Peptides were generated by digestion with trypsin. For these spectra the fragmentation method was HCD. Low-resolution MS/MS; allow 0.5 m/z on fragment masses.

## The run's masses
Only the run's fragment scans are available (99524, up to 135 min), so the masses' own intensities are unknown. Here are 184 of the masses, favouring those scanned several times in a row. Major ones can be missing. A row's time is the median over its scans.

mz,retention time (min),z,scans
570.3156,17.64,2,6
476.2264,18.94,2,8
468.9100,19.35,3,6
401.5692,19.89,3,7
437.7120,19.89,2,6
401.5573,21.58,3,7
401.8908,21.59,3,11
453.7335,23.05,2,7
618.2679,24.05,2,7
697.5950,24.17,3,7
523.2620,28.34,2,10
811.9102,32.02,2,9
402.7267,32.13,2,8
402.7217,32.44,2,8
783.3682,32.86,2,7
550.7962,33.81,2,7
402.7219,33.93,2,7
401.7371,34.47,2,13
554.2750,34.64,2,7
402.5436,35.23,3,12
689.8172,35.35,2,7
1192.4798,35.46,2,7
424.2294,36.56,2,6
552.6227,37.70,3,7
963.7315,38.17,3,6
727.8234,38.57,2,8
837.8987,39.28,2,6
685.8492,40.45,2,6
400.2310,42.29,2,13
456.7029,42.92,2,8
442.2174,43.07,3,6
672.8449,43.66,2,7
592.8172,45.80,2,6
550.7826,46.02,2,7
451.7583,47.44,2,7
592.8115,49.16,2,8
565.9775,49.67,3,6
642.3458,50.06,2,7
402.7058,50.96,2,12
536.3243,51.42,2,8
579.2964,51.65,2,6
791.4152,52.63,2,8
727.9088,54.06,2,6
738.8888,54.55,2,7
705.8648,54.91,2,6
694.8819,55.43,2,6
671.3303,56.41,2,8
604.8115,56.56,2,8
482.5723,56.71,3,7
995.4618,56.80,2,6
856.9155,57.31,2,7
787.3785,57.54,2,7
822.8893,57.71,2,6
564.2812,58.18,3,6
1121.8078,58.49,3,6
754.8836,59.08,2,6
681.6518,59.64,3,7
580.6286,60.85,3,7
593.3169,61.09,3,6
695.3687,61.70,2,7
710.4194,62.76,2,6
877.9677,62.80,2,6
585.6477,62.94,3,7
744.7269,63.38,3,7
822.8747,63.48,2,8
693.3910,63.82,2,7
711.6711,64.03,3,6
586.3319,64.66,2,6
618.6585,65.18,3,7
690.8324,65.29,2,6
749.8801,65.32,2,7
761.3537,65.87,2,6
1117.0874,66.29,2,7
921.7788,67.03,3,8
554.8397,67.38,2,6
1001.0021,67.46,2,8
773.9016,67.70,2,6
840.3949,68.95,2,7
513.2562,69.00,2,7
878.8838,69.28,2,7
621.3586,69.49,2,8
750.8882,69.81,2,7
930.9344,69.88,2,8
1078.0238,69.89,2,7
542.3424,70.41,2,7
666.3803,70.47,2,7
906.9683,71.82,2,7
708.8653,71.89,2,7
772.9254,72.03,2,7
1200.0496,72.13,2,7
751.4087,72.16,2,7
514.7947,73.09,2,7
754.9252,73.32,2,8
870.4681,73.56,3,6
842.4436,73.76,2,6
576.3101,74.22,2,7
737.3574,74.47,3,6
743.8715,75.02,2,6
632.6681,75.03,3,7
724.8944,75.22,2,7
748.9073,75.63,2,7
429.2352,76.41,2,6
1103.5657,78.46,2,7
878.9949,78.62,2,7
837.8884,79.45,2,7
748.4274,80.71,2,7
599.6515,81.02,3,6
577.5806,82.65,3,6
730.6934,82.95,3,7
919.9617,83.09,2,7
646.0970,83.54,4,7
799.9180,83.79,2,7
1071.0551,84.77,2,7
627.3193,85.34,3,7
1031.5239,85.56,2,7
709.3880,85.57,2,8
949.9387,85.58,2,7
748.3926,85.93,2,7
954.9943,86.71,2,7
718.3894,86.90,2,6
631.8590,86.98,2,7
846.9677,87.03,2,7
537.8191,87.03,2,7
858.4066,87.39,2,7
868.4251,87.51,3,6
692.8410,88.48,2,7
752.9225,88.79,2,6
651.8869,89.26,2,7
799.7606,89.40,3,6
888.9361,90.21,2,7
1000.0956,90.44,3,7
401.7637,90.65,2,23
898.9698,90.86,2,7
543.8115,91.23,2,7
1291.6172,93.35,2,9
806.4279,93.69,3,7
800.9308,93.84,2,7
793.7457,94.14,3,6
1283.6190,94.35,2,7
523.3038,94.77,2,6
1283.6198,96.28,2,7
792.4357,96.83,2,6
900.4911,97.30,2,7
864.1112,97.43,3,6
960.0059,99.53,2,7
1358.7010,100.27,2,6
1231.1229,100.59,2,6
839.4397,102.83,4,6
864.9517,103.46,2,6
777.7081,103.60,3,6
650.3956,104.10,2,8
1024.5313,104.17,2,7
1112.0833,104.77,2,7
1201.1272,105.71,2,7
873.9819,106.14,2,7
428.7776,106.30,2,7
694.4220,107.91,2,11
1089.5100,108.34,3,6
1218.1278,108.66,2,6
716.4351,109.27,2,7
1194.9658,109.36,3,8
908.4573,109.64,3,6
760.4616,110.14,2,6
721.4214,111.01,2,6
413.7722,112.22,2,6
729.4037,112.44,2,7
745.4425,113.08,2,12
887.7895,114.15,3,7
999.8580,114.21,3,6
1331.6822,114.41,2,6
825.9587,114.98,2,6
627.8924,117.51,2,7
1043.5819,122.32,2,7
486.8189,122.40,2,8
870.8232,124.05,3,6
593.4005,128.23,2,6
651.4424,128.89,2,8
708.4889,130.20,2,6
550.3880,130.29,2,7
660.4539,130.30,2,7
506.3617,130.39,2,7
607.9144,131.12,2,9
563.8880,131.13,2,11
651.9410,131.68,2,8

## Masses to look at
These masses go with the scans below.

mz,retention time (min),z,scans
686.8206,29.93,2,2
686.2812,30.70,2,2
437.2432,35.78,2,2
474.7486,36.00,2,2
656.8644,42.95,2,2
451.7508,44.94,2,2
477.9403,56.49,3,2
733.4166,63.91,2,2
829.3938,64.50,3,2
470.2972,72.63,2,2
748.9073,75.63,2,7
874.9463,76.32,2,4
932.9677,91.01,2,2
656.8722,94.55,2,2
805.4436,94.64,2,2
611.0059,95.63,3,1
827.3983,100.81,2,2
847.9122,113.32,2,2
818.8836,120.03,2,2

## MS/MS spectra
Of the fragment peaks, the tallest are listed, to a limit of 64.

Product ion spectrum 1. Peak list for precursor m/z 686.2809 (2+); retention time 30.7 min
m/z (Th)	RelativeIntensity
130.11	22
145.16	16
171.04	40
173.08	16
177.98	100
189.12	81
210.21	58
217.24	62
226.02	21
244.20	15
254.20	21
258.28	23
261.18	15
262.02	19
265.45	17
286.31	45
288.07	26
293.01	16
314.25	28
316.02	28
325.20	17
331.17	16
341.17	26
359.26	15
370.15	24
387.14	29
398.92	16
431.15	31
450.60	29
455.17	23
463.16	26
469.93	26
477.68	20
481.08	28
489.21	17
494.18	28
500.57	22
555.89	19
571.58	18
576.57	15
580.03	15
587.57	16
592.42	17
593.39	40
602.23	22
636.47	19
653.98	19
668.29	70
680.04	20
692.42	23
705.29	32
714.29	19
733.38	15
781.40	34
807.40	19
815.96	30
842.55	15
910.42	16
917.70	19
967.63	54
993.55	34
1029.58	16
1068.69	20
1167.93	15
Matched peaks:
y1-NH3	130.11
a2	189.12
b2	217.24
y2-H2O	258.28
b3-H2O	286.31
b4-H2O	387.14
y4	494.18
y5-NH3	592.42
y7	781.40
y8	910.42
y9	967.63
y10	1068.69
Top candidate: TDSTGEDGDFAEK - firm, 99%

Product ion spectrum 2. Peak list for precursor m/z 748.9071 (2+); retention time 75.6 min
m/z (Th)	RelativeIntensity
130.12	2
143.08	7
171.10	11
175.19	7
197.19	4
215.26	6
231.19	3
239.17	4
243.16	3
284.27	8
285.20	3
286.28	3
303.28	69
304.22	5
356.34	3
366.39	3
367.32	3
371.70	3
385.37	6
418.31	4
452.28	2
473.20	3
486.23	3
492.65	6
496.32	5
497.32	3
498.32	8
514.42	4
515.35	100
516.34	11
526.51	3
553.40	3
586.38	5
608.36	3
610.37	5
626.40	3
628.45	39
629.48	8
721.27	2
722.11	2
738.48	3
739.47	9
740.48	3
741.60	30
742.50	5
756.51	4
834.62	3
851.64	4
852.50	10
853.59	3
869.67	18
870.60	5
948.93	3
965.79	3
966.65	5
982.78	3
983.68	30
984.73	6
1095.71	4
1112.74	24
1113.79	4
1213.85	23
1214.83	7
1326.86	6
Matched peaks:
b2	171.10
y1	175.19
b3	284.27
y2-NH3	286.28
y2	303.28
b4-H2O	367.32
b4	385.37
y3	418.31
b5-H2O	496.32
y4-NH3	498.32
b5	514.42
y4	515.35
y4 13C	516.34
y5 or b6	628.45
b7-H2O	738.48
b7-NH3	739.47
b7-NH3 13C	740.48
y6	741.60
y6 13C	742.50
b7	756.51
b8-NH3 or y7-NH3	852.50
y7 or b8	869.67
y8-NH3	966.65
b9	982.78
y8	983.68
y8 13C	984.73
y9-NH3	1095.71
y9	1112.74
y9 13C	1113.79
y10	1213.85
y10 13C	1214.83
y11	1326.86
Top candidate: GLLTENQLLPDQR - firm, 99%

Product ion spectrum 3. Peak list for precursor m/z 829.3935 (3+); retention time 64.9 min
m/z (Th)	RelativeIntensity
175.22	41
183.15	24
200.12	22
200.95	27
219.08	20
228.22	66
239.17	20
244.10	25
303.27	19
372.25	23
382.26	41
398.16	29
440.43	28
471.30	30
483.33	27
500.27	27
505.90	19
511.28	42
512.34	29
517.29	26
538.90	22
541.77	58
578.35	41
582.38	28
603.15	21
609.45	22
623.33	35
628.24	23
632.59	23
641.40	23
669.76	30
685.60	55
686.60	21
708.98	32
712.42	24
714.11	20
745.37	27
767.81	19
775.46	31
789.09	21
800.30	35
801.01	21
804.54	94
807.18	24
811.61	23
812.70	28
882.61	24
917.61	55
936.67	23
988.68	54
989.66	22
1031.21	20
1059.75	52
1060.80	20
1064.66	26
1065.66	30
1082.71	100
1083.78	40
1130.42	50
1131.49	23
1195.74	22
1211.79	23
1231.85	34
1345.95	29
Matched peaks:
a2 or y2-H2O	200.12
b2	228.22
y5-NH3	483.33
y5	500.27
b5-H2O	511.28
y11++	541.77
y6	628.24
b6-NH3	641.40
y7	685.60
y7 13C	686.60
y8	800.30
y15++	801.01
y20++	1065.66
y11	1082.71
y11 13C	1083.78
y21++	1130.42
y12	1211.79
Top candidate: LNEGDEVEFEIEPGQN[+0.9840]GKGPQAK - good, 85%; else anything else - speculative, 15%

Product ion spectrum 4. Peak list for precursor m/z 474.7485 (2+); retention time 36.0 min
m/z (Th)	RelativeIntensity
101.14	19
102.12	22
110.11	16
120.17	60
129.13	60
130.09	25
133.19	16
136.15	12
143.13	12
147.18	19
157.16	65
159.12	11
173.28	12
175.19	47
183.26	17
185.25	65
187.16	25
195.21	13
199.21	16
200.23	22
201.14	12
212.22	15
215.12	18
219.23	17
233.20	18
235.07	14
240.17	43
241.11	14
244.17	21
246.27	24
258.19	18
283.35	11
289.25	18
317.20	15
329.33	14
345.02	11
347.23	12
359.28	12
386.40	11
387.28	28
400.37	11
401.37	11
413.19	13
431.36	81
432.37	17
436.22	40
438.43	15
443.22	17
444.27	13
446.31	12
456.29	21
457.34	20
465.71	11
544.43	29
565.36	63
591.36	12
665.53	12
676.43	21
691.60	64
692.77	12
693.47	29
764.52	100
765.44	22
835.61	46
Matched peaks:
imm(F)	120.17
a2 or y1-H2O	157.16
y1	175.19
b2	185.25
y5++	283.35
y3	289.25
y6++	347.23
y4	436.22
y5	565.36
y6-NH3	676.43
y6	693.47
y7	764.52
y7 13C	765.44
y8	835.61
Top candidate: LAAQEFGGR - firm, 99%

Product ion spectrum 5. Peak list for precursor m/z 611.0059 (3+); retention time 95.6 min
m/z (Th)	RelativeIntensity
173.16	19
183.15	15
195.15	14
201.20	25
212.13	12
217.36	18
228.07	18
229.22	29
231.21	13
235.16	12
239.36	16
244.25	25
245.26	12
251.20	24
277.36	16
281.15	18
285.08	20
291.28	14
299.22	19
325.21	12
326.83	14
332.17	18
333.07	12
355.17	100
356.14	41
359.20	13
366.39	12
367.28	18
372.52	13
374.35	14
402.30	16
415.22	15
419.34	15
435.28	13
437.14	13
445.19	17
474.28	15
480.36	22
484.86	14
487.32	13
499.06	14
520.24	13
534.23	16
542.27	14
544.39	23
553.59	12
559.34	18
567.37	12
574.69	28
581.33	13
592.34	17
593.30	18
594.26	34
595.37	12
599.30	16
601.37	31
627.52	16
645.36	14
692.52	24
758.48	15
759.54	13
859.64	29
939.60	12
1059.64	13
Matched peaks:
y4++	229.22
y2	244.25
b3	325.21
y5	544.39
b5	559.34
b11++	594.26
y7	758.48
y10	1059.64
Top candidate: LNPSFIVTVTDVSNVPK via the M+1 peak - fair, 65%; else anything else - speculative, 35%

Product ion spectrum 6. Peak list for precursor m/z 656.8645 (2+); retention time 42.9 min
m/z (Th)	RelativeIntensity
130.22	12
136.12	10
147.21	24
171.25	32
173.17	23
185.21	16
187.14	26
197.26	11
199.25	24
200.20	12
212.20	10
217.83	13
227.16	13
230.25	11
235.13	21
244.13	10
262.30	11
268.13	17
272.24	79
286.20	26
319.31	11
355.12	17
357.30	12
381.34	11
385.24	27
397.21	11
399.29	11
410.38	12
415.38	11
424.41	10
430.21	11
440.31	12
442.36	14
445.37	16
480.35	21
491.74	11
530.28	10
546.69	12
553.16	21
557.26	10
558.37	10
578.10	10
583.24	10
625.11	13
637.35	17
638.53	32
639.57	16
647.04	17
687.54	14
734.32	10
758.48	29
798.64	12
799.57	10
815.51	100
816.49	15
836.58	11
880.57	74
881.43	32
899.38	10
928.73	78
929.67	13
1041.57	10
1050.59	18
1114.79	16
Matched peaks:
y1	147.21
b2	173.17
a3	244.13
b3	272.24
a4	357.30
b4	385.24
y4	445.37
b5-H2O	480.35
y6	687.54
y7	758.48
y8	815.51
y8 13C	816.49
y9	928.73
y9 13C	929.67
y10	1041.57
b11-NH3	1050.59
Top candidate: GDVIIGANQQAVK - firm, 99%

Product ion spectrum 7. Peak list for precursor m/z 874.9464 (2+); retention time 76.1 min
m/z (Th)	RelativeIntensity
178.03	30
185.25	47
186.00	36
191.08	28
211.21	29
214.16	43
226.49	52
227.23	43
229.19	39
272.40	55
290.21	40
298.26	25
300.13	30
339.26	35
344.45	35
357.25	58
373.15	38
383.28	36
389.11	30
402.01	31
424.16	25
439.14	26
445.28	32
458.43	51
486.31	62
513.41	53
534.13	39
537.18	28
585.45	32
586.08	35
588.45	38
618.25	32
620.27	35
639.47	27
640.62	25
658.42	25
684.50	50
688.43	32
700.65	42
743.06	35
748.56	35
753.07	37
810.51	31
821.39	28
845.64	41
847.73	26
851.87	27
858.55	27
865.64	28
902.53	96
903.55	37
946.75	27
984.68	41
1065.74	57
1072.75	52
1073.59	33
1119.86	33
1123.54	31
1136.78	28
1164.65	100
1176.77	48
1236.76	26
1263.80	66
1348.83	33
Matched peaks:
b2-H2O	227.23
b3	373.15
b4	486.31
b5	585.45
y5	620.27
b6	684.50
y6	748.56
y13++	753.07
y7	845.64
b7	847.73
y8	902.53
y8 13C	903.55
y9	1065.74
y10	1164.65
y11	1263.80
Top candidate: FPQIVVYGPQETQDK - firm, 99%

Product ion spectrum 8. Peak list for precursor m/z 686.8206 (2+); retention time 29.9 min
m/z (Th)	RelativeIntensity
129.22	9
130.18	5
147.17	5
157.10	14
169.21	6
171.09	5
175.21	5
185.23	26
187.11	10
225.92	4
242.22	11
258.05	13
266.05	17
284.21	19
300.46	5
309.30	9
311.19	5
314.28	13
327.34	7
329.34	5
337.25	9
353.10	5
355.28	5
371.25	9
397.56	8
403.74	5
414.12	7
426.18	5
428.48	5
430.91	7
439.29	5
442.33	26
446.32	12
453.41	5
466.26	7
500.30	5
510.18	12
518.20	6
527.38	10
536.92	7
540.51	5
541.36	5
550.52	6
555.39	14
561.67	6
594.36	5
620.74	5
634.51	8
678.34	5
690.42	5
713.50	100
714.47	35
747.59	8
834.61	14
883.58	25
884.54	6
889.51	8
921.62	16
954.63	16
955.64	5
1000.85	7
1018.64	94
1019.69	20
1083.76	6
Matched peaks:
y1-H2O	157.10
b2-H2O	169.21
y1	175.21
b2	187.11
b3-H2O	266.05
b3	284.21
a4	327.34
y3-H2O	329.34
b4-H2O	337.25
b4	355.28
y4-H2O	428.48
y4	446.32
y10++	510.18
y6	690.42
y7	747.59
y8	834.61
y9	921.62
y10	1018.64
y10 13C	1019.69
Top candidate: EGPAPSSGEDVTAR - firm, 99%

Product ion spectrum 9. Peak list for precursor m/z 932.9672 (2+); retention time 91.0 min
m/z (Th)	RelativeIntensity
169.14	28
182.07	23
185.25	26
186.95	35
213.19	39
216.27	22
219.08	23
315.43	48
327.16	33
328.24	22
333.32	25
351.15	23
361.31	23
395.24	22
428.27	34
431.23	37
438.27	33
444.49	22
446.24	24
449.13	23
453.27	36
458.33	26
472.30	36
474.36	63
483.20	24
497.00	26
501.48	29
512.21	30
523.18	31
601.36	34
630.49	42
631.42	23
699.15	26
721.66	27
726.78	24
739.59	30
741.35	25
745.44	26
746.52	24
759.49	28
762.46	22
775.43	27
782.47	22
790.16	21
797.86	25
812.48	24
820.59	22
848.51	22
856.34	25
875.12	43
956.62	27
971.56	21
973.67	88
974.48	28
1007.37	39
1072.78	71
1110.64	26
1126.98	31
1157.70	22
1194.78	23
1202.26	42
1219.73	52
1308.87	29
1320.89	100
Matched peaks:
b4-H2O	327.16
b5-H2O	428.27
b5	446.24
y4	472.30
y6	630.49
y7	759.49
b8-H2O	775.43
y9-NH3	956.62
y9	973.67
y9 13C	974.48
y10	1072.78
y11	1219.73
y12	1320.89
Top candidate: DGTATVTFVVDESAPLSR - firm, 99%

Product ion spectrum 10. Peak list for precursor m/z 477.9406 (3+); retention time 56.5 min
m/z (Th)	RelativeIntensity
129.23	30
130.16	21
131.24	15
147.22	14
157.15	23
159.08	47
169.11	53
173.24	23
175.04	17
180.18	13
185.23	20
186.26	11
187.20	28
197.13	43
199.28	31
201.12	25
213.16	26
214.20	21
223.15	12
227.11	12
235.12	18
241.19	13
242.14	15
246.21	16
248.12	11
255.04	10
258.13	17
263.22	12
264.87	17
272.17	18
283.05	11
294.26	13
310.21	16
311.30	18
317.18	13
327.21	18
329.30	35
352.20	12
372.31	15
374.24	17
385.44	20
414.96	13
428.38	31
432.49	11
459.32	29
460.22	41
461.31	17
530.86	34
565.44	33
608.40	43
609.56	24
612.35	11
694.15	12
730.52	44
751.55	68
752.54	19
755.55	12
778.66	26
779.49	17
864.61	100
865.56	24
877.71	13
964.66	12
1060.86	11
Matched peaks:
b2	159.08
y2	272.17
y3-H2O	311.30
y3	329.30
b4	372.31
y4	428.38
y10++	530.86
y5	565.44
y7	751.55
y7 13C	752.54
y8	864.61
y8 13C	865.56
y10	1060.86
Top candidate: TGVNPVLSVHVGPR - firm, 99%

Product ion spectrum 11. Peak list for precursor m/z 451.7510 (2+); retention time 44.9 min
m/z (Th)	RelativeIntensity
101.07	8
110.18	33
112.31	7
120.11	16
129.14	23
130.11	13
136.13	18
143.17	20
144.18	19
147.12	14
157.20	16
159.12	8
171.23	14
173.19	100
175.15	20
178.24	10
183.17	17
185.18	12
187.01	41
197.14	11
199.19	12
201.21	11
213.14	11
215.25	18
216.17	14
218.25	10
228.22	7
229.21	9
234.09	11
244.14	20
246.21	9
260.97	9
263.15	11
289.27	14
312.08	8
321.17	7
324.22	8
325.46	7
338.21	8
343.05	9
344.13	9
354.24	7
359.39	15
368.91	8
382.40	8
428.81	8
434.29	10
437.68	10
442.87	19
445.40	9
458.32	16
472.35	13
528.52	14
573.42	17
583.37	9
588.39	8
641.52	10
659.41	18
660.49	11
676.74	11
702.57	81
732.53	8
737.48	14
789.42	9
Matched peaks:
y1-H2O	157.20
a2	173.19
y1	175.15
b2-H2O	183.17
b2	201.21
y2-H2O	228.22
y2-NH3	229.21
y2	246.21
b3-H2O	312.08
y3	359.39
p-H2O++	442.87
b4	445.40
y4	458.32
y5	573.42
y6	702.57
Top candidate: TVEDVLAR - firm, 99%

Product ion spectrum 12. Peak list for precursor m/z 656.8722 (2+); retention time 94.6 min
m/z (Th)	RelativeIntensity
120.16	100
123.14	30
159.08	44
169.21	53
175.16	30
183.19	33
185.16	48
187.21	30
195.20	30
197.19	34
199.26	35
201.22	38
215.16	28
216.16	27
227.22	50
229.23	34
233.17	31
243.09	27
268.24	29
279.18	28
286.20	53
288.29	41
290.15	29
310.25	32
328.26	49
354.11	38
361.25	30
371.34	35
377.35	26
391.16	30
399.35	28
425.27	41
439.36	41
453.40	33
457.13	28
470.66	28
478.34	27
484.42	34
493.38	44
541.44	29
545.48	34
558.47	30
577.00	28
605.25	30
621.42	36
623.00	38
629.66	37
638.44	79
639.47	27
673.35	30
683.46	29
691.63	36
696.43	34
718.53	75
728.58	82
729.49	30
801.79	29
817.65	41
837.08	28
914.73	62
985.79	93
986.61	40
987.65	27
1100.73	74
Matched peaks:
imm(W)	159.08
y1	175.16
b2-H2O	195.20
y2	288.29
b3-H2O	310.25
b3	328.26
b4	399.35
y8++	493.38
y5	629.66
y6	728.58
y6 13C	729.49
y7	914.73
y8	985.79
y8 13C	986.61
y9	1100.73
Top candidate: LVDAWVQNVLR - firm, 99%

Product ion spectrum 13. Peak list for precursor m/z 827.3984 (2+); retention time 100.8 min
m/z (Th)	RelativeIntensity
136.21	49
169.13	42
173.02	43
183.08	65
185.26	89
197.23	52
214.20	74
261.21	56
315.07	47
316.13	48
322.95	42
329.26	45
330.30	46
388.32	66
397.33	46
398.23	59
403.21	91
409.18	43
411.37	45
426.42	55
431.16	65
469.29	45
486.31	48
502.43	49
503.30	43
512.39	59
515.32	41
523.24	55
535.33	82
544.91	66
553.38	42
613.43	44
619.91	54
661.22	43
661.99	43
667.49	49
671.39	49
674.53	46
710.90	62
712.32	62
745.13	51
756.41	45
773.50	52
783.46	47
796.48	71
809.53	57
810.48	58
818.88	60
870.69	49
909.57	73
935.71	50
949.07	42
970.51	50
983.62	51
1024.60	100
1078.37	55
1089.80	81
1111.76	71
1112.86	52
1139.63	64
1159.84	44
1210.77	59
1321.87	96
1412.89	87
Matched peaks:
a2	214.20
b3	329.26
y3	388.32
b5	515.32
y4	535.33
y6	796.48
y7	909.57
y8	1024.60
y9	1139.63
y10	1210.77
y12	1412.89
Top candidate: QLSDADDIFNFVNR - firm, 99%

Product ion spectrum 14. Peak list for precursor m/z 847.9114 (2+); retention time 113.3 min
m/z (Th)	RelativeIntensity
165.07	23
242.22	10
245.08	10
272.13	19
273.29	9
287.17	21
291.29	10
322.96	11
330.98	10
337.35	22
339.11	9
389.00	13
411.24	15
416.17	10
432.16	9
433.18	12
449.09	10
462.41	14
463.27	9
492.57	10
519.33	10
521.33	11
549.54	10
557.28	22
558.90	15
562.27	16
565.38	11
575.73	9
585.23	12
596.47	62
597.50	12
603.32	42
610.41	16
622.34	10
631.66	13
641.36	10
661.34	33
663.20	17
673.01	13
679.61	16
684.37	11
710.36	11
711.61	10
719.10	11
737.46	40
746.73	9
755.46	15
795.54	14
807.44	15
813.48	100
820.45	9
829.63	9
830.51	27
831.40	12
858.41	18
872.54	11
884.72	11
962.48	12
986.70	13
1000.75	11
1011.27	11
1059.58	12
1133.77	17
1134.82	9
Matched peaks:
y2 or a3	272.13
b5	562.27
y6	596.47
y6 13C	597.50
b7-NH3	820.45
y8	858.41
y9	986.70
y10	1133.77
y10 13C	1134.82
Top candidate: GLEDFFQFDPGAVPR - good, 90%

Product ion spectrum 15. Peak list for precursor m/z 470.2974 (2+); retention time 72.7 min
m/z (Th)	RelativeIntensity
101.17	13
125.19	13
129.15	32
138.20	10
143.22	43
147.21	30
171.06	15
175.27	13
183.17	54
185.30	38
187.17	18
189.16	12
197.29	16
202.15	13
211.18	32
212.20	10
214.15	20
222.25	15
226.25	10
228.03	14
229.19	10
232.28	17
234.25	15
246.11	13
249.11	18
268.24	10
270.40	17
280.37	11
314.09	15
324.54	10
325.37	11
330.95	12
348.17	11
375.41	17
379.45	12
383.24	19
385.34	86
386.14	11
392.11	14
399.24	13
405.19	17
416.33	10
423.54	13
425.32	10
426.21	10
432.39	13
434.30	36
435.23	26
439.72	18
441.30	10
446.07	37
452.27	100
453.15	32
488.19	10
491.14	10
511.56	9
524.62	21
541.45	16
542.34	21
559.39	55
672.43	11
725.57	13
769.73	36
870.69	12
Matched peaks:
y1-H2O	129.15
a2	143.22
y1	147.21
b2	171.06
y2	246.11
b3	268.24
y5++	280.37
y3	375.41
y7++	385.34
y4	446.07
y5-H2O	541.45
y5	559.39
y6	672.43
y7	769.73
Top candidate: GLPILAEVK - firm, 99%

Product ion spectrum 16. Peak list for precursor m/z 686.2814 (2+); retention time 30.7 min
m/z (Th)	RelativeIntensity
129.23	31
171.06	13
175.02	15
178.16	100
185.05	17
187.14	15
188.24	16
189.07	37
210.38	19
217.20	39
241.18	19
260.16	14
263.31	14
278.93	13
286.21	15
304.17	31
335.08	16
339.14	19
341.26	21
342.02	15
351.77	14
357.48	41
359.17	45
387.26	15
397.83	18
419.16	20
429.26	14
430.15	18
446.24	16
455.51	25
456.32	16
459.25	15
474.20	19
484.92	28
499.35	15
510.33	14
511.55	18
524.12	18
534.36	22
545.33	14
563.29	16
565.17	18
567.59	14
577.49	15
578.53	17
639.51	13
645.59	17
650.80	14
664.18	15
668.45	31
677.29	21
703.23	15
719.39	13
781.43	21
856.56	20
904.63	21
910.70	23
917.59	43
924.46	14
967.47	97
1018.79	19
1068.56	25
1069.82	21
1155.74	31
Same precursor as scan 1 and at about the same time. The peaks in common include scan 1's b2, y7, y9 and y10.
Matched peaks:
y1-H2O	129.23
a2	189.07
b2	217.20
b3-H2O	286.21
b3	304.17
b4-H2O	387.26
a6	563.29
y11++	578.53
p-H2O++	677.29
y7	781.43
y9	967.47
y10	1068.56
y11	1155.74
Top candidate: TDSTGEDGDFAEK - good, 90%

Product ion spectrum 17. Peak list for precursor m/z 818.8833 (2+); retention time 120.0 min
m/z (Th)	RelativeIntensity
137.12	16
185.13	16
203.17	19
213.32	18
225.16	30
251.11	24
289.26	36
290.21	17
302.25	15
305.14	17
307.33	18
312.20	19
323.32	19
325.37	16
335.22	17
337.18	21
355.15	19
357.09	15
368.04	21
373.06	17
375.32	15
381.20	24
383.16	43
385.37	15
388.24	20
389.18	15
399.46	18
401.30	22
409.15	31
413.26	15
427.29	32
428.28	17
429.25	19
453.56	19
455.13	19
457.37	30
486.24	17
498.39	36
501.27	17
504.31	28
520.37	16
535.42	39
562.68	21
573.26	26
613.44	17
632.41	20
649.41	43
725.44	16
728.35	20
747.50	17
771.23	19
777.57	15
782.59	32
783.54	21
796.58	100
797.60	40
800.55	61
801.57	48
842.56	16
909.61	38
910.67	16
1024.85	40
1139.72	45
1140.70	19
Against scan 13, the neutral mass is about 17.03 Da lighter. Shared peaks include scan 13's y3, y4, y6, y7, y8 and y9. Moved by the same mass: scan 13's b3 to 312.20, b5 to 498.39.
Matched peaks:
b2	225.16
y2	289.26
b3	312.20
y3	388.24
b4-H2O	409.15
b4	427.29
b5	498.39
y4	535.42
b6	613.44
y5-NH3	632.41
y5	649.41
b7	728.35
y6	796.58
y6 13C	797.60
y7	909.61
y7 13C	910.67
y8	1024.85
y9	1139.72
y9 13C	1140.70
Top candidate: [-17.0265]-QLSDADDIFNFVNR - firm, 99%

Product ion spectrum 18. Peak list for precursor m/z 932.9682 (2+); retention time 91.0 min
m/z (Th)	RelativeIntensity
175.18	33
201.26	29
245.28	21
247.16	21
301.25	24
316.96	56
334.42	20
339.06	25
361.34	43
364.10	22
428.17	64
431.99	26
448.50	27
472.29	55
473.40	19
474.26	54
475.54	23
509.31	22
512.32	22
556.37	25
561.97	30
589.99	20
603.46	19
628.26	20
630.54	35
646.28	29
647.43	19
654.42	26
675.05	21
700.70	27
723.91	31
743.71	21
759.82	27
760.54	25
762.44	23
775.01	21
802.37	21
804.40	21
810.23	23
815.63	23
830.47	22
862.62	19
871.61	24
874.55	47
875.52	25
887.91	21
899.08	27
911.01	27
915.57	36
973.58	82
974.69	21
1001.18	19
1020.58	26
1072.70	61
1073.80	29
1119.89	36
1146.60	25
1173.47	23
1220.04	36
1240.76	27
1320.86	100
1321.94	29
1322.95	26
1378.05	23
The same precursor as scan 9 and at about the same time. Shared peaks include that scan's y4, y6, y9, y10, y11 and y12.
Matched peaks:
y1	175.18
y2-NH3	245.28
b5-H2O	428.17
y4	472.29
y4 13C	473.40
b7-H2O	628.26
y6	630.54
b7	646.28
y8	874.55
y8 13C	875.52
y9	973.58
y9 13C	974.69
y10	1072.70
y10 13C	1073.80
y11	1220.04
y12	1320.86
y12 13C	1321.94
Top candidate: DGTATVTFVVDESAPLSR - firm, 99%

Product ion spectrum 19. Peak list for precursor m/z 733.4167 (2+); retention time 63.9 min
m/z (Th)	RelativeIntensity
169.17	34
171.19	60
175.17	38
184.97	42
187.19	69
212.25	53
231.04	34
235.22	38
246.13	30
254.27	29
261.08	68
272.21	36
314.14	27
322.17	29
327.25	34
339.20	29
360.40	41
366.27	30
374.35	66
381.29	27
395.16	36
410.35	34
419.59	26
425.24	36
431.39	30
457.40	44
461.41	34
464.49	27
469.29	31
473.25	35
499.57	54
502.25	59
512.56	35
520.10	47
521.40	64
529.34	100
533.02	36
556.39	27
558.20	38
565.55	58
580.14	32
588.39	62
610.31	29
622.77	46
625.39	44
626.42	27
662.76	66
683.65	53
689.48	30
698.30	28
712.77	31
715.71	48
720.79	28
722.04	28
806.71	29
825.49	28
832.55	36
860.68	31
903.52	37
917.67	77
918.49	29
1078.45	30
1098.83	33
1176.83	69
Matched peaks:
b3-NH3	322.17
b3	339.20
b4	410.35
b6	610.31
b7-H2O	689.48
b8	806.71
b9	903.52
b12	1176.83
Top candidate: KPLAVTPVPSGEGTL - good, 90%

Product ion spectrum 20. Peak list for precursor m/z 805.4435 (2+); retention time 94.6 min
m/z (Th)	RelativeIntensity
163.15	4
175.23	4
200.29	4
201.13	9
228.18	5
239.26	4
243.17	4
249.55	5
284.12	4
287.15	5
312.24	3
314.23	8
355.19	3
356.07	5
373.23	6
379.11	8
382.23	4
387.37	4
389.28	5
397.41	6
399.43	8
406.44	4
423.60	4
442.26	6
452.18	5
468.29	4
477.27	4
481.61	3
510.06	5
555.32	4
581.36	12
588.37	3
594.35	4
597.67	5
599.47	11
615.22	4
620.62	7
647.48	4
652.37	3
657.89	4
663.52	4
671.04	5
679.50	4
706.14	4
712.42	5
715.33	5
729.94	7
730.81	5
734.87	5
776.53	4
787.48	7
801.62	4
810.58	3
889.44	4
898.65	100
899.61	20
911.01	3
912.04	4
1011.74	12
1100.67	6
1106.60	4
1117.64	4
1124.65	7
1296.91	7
Matched peaks:
y1	175.23
b2	201.13
b3	314.23
a4	387.37
y3	389.28
b4-H2O	397.41
b5-H2O	468.29
b6-H2O	581.36
b6	599.47
y8	898.65
y8 13C	899.61
y9	1011.74
y10	1124.65
y12	1296.91
Top candidate: EALTALLPAPEDTLR - firm, 99%

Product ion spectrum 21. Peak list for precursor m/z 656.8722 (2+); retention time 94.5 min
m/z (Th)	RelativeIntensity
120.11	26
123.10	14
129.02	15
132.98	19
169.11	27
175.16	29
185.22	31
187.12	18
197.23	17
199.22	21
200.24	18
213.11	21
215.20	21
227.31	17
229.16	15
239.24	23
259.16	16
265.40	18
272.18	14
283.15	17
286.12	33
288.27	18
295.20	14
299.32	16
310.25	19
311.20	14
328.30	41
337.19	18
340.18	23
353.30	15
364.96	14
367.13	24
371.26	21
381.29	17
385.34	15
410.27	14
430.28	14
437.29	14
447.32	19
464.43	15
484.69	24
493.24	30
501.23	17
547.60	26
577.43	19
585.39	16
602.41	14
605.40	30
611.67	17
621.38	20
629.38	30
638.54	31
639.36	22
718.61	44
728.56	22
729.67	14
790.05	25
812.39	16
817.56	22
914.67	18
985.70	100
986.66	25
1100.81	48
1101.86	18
Same precursor as scan 12 and at about the same time. Recurring here: that scan's y1, y2, y5, y6, y7, y8, y8++ and y9.
Matched peaks:
y1	175.16
a2	185.22
b2	213.11
y2	288.27
b3-H2O	310.25
b3	328.30
y6++	364.96
a4	371.26
b4-H2O	381.29
y8++	493.24
y4	501.23
b5	585.39
y5	629.38
y6	728.56
b7	812.39
y7	914.67
y8	985.70
y8 13C	986.66
y9	1100.81
y9 13C	1101.86
Top candidate: LVDAWVQNVLR - firm, 99%

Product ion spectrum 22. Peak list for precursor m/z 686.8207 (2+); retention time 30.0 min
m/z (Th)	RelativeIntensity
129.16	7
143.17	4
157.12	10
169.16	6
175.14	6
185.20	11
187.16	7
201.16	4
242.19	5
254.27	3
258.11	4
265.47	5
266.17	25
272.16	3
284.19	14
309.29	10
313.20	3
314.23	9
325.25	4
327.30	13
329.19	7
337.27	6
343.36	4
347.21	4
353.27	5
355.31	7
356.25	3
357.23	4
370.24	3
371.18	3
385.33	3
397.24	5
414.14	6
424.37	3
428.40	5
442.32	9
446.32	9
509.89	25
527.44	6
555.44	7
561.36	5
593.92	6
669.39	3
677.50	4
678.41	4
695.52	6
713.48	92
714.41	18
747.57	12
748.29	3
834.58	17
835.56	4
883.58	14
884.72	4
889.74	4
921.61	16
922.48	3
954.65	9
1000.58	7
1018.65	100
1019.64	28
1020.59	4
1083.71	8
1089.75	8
Same precursor as scan 8 and at about the same time. Recurring here: that scan's b4, y1, y4, y7, y8, y9, y10 and y10++.
Matched peaks:
b2-H2O	169.16
y1	175.14
b2	187.16
b3-H2O	266.17
b3	284.19
a4	327.30
b4-H2O	337.27
y3	347.21
b4	355.31
a5	424.37
y4-H2O	428.40
y4	446.32
y10++	509.89
y5	561.36
y12++	593.92
y7	747.57
y8	834.58
y8 13C	835.56
y9	921.61
y9 13C	922.48
y10-H2O	1000.58
y10	1018.65
y10 13C	1019.64
y11	1089.75
Top candidate: EGPAPSSGEDVTAR - firm, 99%

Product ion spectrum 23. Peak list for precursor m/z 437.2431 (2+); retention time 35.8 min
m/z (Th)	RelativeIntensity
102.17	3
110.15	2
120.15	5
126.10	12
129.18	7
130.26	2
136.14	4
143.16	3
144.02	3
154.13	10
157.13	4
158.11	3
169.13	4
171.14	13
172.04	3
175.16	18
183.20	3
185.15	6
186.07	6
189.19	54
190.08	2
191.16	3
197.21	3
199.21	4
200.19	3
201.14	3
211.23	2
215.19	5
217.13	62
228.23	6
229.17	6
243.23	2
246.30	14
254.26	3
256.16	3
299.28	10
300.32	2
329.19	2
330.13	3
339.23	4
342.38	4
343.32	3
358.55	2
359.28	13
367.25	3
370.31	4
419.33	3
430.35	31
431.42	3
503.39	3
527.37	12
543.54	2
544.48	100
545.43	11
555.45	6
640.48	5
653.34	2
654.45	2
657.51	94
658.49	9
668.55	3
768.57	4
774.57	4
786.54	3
Matched peaks:
y1-H2O	157.13
y1	175.16
a2	189.19
b2-H2O	199.21
b2	217.13
y2-H2O	228.23
y2-NH3	229.17
y2	246.30
b3	330.13
y3	359.28
y4	430.35
y4 13C	431.42
y5-NH3	527.37
y5	544.48
y5 13C	545.43
y6-NH3	640.48
y6	657.51
y6 13C	658.49
y7-H2O	768.57
y7	786.54
Top candidate: SEINALAR - firm, 99%

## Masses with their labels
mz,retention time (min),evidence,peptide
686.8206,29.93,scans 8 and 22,EGPAPSSGEDVTAR
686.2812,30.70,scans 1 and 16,TDSTGEDGDFAEK
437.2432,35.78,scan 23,SEINALAR
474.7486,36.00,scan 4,LAAQEFGGR
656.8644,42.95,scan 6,GDVIIGANQQAVK
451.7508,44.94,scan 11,TVEDVLAR
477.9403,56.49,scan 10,TGVNPVLSVHVGPR
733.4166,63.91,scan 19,KPLAVTPVPSGEGTL
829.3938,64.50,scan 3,LNEGDEVEFEIEPGQN[+0.9840]GKGPQAK
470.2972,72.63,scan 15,GLPILAEVK
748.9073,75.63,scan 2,GLLTENQLLPDQR
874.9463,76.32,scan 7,FPQIVVYGPQETQDK
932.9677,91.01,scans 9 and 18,DGTATVTFVVDESAPLSR
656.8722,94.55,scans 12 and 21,LVDAWVQNVLR
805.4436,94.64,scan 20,EALTALLPAPEDTLR
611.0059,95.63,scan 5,LNPSFIVTVTDVSNVPK via the M+1 peak (uncertain)
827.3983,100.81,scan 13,QLSDADDIFNFVNR
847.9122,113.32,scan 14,GLEDFFQFDPGAVPR
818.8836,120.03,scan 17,[-17.0265]-QLSDADDIFNFVNR